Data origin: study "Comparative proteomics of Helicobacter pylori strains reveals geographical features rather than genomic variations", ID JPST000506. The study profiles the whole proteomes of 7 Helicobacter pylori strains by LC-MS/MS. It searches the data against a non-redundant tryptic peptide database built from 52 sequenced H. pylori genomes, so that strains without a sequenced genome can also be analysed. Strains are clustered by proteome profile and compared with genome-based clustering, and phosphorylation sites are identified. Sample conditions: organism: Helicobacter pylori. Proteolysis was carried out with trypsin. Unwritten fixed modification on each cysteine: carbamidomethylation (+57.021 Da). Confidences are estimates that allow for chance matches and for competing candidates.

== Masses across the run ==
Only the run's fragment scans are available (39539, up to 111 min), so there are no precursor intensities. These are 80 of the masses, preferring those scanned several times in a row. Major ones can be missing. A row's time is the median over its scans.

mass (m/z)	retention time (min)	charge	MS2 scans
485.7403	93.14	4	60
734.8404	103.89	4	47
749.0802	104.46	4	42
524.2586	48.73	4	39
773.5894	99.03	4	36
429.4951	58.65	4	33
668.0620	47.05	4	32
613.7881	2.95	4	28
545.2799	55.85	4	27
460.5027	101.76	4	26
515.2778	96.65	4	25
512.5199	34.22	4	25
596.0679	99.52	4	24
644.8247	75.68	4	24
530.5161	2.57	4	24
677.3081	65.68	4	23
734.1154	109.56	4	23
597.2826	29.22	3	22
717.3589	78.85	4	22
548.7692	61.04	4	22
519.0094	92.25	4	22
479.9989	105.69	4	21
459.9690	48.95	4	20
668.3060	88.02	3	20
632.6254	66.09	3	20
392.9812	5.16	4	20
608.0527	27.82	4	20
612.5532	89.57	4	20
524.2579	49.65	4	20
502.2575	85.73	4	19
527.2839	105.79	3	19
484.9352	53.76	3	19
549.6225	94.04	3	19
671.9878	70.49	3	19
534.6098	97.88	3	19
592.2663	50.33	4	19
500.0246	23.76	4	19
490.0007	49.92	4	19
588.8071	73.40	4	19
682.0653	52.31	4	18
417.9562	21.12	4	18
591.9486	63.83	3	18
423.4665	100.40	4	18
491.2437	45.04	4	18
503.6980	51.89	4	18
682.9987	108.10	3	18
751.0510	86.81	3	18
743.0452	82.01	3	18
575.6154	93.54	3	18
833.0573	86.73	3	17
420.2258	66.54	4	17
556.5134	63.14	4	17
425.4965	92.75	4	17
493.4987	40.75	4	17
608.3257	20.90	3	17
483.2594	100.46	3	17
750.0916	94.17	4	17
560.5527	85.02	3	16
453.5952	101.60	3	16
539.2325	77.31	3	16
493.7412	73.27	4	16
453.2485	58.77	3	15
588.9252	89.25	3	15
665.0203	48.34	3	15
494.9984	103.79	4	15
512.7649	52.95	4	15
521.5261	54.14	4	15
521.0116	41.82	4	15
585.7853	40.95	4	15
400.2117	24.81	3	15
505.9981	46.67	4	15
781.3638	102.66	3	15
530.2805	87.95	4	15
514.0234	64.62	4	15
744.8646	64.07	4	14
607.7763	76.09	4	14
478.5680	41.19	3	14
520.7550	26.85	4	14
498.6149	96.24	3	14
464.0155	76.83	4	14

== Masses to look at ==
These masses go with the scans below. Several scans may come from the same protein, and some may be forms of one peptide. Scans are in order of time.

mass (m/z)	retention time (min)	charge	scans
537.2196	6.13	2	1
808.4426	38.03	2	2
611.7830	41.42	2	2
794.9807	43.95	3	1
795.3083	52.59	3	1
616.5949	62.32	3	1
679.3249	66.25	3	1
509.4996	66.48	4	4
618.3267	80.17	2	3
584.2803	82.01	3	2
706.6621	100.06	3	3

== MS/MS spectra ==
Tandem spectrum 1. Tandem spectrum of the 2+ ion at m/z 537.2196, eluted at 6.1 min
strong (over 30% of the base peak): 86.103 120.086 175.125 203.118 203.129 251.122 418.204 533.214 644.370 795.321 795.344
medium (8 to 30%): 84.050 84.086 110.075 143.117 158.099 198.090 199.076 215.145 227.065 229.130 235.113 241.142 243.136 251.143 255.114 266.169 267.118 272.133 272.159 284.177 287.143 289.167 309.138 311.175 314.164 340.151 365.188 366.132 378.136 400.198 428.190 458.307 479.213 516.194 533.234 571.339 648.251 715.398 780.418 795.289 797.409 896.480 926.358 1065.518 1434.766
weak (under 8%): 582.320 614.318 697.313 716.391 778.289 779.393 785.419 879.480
Best match: FMFDDENR - almost certain, 99%
What each peak is: 175.125 = y1 +R, 289.167 = y2 +N, 418.204 = y3 +E, 533.234 = y4 +D, 267.118 = y4^2, 648.251 = y5 +D, 795.321 = y6 +F, 926.358 = y7 +M, 272.133 = y2-NH3, 400.198 = y3-H2O, 516.194 = y4-NH3, 778.289 = y6-NH3, 251.122 = a2

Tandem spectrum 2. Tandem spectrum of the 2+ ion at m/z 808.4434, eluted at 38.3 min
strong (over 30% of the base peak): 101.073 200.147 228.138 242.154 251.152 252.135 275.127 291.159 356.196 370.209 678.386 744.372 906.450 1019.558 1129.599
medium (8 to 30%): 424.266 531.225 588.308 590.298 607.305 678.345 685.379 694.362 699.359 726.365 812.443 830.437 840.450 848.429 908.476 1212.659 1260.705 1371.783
Best match: NIQIQLLDHHISGK - almost certain, 99%
What each peak is: 291.159 = y3 +SGK, 678.386 = y6 +HHI, 906.450 = y8 +LD, 1019.558 = y9 +L, 1260.705 = y11 +IQ, 228.138 = b2 +NI, 356.196 = b3 +Q, 1212.659 = b10, 1129.599 = y10-H2O, 1371.783 = y12-NH3, 726.365 = b13-H2O^2, 200.147 = a2, 242.154 = int IQ, 251.152 = int HI, 275.127 = int HH, 370.209 = int QIQ, 101.073 = imm Q

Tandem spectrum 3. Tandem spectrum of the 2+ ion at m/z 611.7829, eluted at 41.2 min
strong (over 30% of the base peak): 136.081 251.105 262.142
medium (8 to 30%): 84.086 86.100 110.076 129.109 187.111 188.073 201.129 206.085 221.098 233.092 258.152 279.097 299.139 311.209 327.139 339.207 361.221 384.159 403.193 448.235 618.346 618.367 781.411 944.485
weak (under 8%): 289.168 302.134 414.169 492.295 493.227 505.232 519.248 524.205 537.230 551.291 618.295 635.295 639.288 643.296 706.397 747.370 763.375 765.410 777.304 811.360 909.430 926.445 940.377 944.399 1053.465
Best match: DYYYGLSVDK - almost certain, 99%
What each peak is: 262.142 = y2 +DK, 361.221 = y3 +V, 448.235 = y4 +S, 618.346 = y6 +GL, 781.411 = y7 +Y, 944.485 = y8 +Y, 279.097 = b2 +DY, 763.375 = y7-H2O, 926.445 = y8-H2O, 251.105 = a2, 414.169 = a3, 302.134 = int SVD, 384.159 = int YYG

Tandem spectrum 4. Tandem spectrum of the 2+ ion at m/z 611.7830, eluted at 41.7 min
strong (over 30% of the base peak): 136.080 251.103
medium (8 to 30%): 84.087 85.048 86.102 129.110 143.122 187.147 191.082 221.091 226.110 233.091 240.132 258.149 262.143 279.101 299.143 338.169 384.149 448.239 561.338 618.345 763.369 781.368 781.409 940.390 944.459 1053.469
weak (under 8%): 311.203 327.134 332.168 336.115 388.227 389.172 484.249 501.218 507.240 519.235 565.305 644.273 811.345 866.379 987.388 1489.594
The same precursor as scan 3. The peaks in common include that scan's b2, y2, y4, y6 and y7.
Best match: DYYYGLSVDK - almost certain, 99%
What each peak is: 262.143 = y2 +DK, 448.239 = y4 +SV, 561.338 = y5 +L, 618.345 = y6 +G, 781.409 = y7 +Y, 944.459 = y8 +Y, 279.101 = b2 +DY, 763.369 = y7-H2O, 251.103 = a2, 240.132 = int GLS-H2O, 258.149 = int GLS

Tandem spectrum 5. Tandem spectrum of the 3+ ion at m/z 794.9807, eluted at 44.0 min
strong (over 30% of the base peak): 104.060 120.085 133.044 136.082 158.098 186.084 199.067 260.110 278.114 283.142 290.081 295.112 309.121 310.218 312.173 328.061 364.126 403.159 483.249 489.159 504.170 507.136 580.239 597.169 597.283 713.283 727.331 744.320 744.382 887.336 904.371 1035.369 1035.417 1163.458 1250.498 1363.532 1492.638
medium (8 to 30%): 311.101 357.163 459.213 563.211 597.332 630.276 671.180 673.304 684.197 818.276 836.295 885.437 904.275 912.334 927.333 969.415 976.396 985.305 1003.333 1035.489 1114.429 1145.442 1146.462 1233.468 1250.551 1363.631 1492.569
Best match: ANGNCDVCELSQMCFNGGGHR - almost certain, 99%
What each peak is: 312.173 = y2 +HR, 483.249 = y5 +GGG, 597.283 = y6 +N, 744.382 = y7 +F, 904.371 = y8 +C, 1035.417 = y9 +M, 1163.458 = y10 +Q, 1250.498 = y11 +S, 1363.631 = y12 +L, 1492.638 = y13 +E, 186.084 = b2 +AN, 357.163 = b4 +GN, 580.239 = y6-NH3, 727.331 = y7-NH3, 887.336 = y8-NH3, 1146.462 = y10-NH3, 1233.468 = y11-NH3, 673.304 = y12-H2O^2, 713.283 = b7-H2O, 1003.333 = b9-NH3, 158.098 = a2, 260.110 = int VC, 290.081 = int CE, 403.159 = int CEL, 504.170 = int DVCE, 133.044 = imm C(cam)

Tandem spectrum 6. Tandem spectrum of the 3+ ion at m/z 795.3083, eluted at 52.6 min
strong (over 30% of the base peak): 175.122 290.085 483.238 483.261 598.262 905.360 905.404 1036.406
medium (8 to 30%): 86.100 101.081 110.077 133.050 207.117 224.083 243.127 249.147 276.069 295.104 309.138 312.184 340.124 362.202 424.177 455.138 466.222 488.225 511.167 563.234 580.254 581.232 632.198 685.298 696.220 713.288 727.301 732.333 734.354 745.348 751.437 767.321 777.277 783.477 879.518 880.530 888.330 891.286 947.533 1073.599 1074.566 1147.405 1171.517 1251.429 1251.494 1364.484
Relative to scan 5, the neutral mass is about 0.98 Da heavier. Recurring here: scan 5's y5. Shifted by that mass: scan 5's y6 to 598.262, y7 to 745.348, y8 to 905.360, y9 to 1036.406, y11 to 1251.494.
Best match: ANGNCDVCELSQMCFN[+0.9840]GGGHR - almost certain, 98%
What each peak is: 175.122 = y1 +R, 312.184 = y2 +H, 483.238 = y5 +GGG, 598.262 = y6 +N[+0.9840], 745.348 = y7 +F, 905.360 = y8 +C, 1036.406 = y9 +M, 1251.494 = y11 +SQ, 632.198 = b6, 891.286 = b8 +VC, 466.222 = y5-NH3, 581.232 = y6-NH3, 888.330 = y8-NH3, 1147.405 = y10-NH3, 340.124 = b4-NH3, 713.288 = b7-H2O

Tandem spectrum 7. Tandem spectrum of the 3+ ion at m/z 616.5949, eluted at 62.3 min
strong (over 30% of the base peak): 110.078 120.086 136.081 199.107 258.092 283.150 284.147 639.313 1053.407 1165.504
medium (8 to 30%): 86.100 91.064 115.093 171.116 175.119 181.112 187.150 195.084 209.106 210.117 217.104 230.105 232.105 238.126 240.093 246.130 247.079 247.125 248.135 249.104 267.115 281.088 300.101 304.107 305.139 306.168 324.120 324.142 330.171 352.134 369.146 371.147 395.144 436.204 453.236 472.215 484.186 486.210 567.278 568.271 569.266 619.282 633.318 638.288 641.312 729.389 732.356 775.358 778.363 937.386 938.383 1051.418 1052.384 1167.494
Best match: no peptide assigned

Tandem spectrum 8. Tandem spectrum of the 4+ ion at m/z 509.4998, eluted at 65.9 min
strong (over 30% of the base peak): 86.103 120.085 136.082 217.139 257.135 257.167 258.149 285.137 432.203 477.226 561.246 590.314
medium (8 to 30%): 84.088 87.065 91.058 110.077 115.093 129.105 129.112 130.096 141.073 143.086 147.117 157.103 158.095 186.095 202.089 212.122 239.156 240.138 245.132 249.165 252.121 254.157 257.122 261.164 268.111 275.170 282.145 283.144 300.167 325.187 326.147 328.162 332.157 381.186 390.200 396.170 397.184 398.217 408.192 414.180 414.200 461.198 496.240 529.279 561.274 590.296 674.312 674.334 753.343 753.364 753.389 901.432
Best match: FHFEIISNATNEAYHNK - almost certain, 99%
What each peak is: 147.117 = y1 +K, 261.164 = y2 +N, 398.217 = y3 +H, 561.274 = y4 +Y, 381.186 = y6^2 +EA, 326.147 = y8^3 +TN, 285.137 = b2 +FH, 432.203 = b3 +F, 561.246 = b4 +E, 674.334 = b5 +I, 129.105 = y1-H2O, 414.200 = b3-H2O, 120.085 = a1, 257.135 = a2, 390.200 = int FEI, 396.170 = int HFE-H2O, 414.180 = int HFE

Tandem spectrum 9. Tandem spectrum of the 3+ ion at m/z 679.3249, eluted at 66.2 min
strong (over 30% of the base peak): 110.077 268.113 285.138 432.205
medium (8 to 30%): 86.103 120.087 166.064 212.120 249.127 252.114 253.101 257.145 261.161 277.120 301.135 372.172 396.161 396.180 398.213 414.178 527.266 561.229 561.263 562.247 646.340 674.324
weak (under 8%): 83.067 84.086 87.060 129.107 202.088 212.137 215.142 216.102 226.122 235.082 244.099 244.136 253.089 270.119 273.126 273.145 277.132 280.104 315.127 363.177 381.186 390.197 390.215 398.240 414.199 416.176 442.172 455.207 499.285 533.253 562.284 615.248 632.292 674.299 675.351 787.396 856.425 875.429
Best match: FHFEIISNATNEAYHNK isolated at M+1 - more likely than not, 75%; else FHFEIISN[+0.9840]ATNEAYHNK - less likely, 10%
What each peak is (best match): 261.161 = y2 +NK, 398.213 = y3 +H, 561.263 = y4 +Y, 632.292 = y5 +A, 381.186 = y6^2 +E, 875.429 = y7 +N, 285.138 = b2 +FH, 432.205 = b3 +F, 561.229 = b4 +E, 674.324 = b5 +I, 787.396 = b6 +I, 244.136 = y2-NH3, 372.172 = y6-H2O^2, 414.199 = b3-H2O, 856.425 = b7-H2O, 257.145 = a2, 533.253 = a4, 646.340 = a5, 315.127 = int NEA, 390.197 = int FEI, 396.161 = int HFE-H2O, 414.178 = int HFE, 416.176 = int ATNE, 527.266 = int HFEI

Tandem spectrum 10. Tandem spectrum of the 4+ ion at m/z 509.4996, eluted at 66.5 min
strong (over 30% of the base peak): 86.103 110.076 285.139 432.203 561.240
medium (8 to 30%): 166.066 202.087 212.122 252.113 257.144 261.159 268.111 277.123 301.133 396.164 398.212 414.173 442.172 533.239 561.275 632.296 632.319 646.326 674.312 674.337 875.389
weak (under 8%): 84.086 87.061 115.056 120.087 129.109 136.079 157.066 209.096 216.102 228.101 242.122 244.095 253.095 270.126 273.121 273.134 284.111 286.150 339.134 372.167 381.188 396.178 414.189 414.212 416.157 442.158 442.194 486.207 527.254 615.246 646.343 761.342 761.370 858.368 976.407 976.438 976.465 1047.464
The same precursor as scan 8. Recurring here: scan 8's b2, b3, b4, b5, y2, y3, y4 and y6^2.
Best match: FHFEIISNATNEAYHNK - almost certain, 99%
What each peak is: 261.159 = y2 +NK, 398.212 = y3 +H, 561.275 = y4 +Y, 632.319 = y5 +A, 761.370 = y6 +E, 381.188 = y6^2, 875.389 = y7 +N, 976.438 = y8 +T, 1047.464 = y9 +A, 285.139 = b2 +FH, 432.203 = b3 +F, 561.240 = b4 +E, 674.337 = b5 +I, 372.167 = y6-H2O^2, 858.368 = y7-NH3, 414.189 = b3-H2O, 257.144 = a2, 646.343 = a5, 216.102 = int TN, 244.095 = int NE, 252.113 = int HN, 273.121 = int SNA, 273.134 = int YH-CO, 277.123 = int FE, 301.133 = int YH, 396.164 = int HFE-H2O, 414.173 = int HFE, 486.207 = int AYHN, 527.254 = int HFEI

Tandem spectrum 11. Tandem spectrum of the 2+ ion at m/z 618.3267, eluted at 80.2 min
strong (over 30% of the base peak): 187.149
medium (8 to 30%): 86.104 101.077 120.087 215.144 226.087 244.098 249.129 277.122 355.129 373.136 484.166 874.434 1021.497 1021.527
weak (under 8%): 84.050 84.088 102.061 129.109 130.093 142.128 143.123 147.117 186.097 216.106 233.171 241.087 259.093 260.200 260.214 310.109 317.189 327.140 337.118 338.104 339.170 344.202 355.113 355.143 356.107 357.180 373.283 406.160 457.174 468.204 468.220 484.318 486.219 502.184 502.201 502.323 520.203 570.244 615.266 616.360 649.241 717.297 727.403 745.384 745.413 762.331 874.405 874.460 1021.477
Best match: TLFEENELLK - almost certain, 99%
What each peak is: 147.117 = y1 +K, 260.200 = y2 +L, 373.283 = y3 +L, 502.323 = y4 +E, 616.360 = y5 +N, 745.413 = y6 +E, 874.460 = y7 +E, 1021.527 = y8 +F, 215.144 = b2 +TL, 484.318 = y4-H2O, 727.403 = y6-H2O, 344.202 = b3-H2O, 717.297 = b6-NH3, 187.149 = a2, 339.170 = int NEL-H2O, 355.129 = int EEN-H2O, 357.180 = int NEL, 373.136 = int EEN, 406.160 = int FEE, 486.219 = int ENEL, 502.184 = int EENE, 520.203 = int FEEN

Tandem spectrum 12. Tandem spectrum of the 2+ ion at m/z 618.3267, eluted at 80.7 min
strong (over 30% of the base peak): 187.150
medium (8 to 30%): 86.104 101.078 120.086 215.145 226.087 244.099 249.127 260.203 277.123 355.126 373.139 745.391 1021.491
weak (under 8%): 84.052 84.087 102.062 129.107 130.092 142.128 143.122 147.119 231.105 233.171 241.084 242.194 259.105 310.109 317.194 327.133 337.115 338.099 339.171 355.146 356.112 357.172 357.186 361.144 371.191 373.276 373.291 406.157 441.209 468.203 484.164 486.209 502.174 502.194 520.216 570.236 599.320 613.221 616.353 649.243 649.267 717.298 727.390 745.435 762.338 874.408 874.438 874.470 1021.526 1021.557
The same precursor as scan 11. The peaks in common include that scan's b2, y2, y3, y5 and y8.
Best match: TLFEENELLK - almost certain, 99%
What each peak is: 260.203 = y2 +LK, 373.276 = y3 +L, 616.353 = y5 +NE, 745.391 = y6 +E, 874.438 = y7 +E, 1021.526 = y8 +F, 215.145 = b2 +TL, 599.320 = y5-NH3, 727.390 = y6-H2O, 717.298 = b6-NH3, 187.150 = a2, 357.172 = int NEL, 406.157 = int FEE, 486.209 = int ENEL, 502.174 = int EENE

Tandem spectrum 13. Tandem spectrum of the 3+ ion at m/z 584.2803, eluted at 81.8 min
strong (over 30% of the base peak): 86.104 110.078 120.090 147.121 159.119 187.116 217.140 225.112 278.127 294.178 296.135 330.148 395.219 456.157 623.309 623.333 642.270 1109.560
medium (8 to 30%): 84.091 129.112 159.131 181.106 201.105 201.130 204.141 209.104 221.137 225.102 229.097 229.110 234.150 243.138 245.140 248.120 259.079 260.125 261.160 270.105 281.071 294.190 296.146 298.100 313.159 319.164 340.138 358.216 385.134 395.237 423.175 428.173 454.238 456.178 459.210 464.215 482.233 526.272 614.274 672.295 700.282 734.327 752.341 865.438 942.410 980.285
Best match: SVASHCPFLEPMTFK - almost certain, 99%
What each peak is: 294.178 = y2 +FK, 395.237 = y3 +T, 526.272 = y4 +M, 623.333 = y5 +P, 752.341 = y6 +E, 865.438 = y7 +L, 1109.560 = y9 +PF, 482.233 = b5, 642.270 = b6 +C, 734.327 = y6-H2O, 464.215 = b5-H2O, 454.238 = a5, 614.274 = a6

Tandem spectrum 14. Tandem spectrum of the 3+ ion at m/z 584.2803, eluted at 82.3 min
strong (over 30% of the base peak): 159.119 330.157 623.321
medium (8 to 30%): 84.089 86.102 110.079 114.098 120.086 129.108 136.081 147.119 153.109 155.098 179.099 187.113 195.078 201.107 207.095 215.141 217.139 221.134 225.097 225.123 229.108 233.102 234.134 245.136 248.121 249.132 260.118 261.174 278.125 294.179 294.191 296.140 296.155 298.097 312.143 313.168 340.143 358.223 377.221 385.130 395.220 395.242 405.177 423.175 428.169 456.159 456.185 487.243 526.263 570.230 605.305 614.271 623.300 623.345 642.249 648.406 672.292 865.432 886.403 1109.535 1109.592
Same precursor as scan 13. Shared peaks include scan 13's y2, y4, y5 and y7.
Best match: SVASHCPFLEPMTFK - almost certain, 99%
What each peak is: 294.179 = y2 +FK, 395.220 = y3 +T, 526.263 = y4 +M, 623.321 = y5 +P, 865.432 = y7 +LE, 1109.592 = y9 +PF, 187.113 = b2 +SV, 642.249 = b6, 886.403 = b8 +PF, 377.221 = y3-H2O, 605.305 = y5-H2O, 614.271 = a6

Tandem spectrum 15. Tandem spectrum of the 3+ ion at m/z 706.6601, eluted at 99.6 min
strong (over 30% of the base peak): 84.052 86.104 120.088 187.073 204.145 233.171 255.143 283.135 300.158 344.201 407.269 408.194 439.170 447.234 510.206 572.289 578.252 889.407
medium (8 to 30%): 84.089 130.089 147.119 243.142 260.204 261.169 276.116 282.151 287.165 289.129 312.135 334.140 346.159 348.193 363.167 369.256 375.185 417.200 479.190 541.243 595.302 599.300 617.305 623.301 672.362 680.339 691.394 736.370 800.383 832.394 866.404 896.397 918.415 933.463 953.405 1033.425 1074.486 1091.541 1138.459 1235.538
Best match: M[+15.9949]QYALLFPGQGSQCIGM[+15.9949]GK - almost certain, 99%
What each peak is: 408.194 = y4, 896.397 = y8, 953.405 = y9 +G, 541.243 = y10^2 +Q, 1138.459 = y11 +G, 1235.538 = y12 +P, 439.170 = b3 +M[+15.9949]QY, 510.206 = b4 +A, 623.301 = b5 +L, 736.370 = b6 +L, 130.089 = y1-NH3, 334.140 = y3-NH3, 617.305 = y6-CH4SO, 832.394 = y8-CH4SO, 866.404 = b7-NH3

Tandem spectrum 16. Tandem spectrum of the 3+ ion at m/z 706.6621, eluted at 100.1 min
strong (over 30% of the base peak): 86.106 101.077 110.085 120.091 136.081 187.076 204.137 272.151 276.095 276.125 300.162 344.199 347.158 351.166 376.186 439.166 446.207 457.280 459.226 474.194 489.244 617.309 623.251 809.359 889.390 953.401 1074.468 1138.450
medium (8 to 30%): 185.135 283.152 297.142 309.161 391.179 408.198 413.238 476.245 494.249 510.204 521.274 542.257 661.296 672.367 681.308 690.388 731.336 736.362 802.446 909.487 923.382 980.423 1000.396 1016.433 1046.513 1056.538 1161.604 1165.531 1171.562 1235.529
The same precursor as scan 15. The peaks in common include scan 15's b3, b4, b6, y4, y9, y11 and y12.
Best match: M[+15.9949]QYALLFPGQGSQCIGM[+15.9949]GK - almost certain, 99%
What each peak is: 204.137 = y2 +GK, 351.166 = y3 +M[+15.9949], 408.198 = y4 +G, 521.274 = y5 +I, 681.308 = y6 +C, 809.359 = y7 +Q, 953.401 = y9 +GS, 1138.450 = y11 +GQ, 1235.529 = y12 +P, 276.095 = b2 +M[+15.9949]Q, 439.166 = b3 +Y, 510.204 = b4 +A, 736.362 = b6 +LL, 1165.531 = b10, 391.179 = y4-NH3, 457.280 = y5-CH4SO, 617.309 = y6-CH4SO, 446.207 = b4-CH4SO, 672.367 = b6-CH4SO, 476.245 = int QYAL

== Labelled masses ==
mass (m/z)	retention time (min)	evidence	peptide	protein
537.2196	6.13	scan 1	FMFDDENR	HP_1042
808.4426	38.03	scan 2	NIQIQLLDHHISGK	HP_1042
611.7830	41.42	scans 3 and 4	DYYYGLSVDK	Restriction endonuclease (A0AAE7PLY7)
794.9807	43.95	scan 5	ANGNCDVCELSQMCFNGGGHR	HP_1042
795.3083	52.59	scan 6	ANGNCDVCELSQMCFN[+0.9840]GGGHR	HP_1042
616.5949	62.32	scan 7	no label	-
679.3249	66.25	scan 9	FHFEIISNATNEAYHNK isolated at M+1 (uncertain)	fabD
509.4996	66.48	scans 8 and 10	FHFEIISNATNEAYHNK	fabD
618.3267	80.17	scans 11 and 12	TLFEENELLK	fabD
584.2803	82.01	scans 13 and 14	SVASHCPFLEPMTFK	fabD
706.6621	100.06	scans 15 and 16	M[+15.9949]QYALLFPGQGSQCIGM[+15.9949]GK	fabD

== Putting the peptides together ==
- Scans 1, 2, 5 and 6: 3 peptides of 3',5'-cyclic-nucleotide phosphodiesterase (HP_1042, O25683). These scans cover residues 88-101, 180-187 and 298-318 of its 348 residues.
- Scans 8, 9, 10, 11, 12, 13, 14, 15 and 16: 4 peptides of Malonyl CoA-acyl carrier protein transacylase (fabD, A0A2T6VMS5). These scans cover residues 1-19, 46-55, 194-208 and 221-237 of its 309 residues.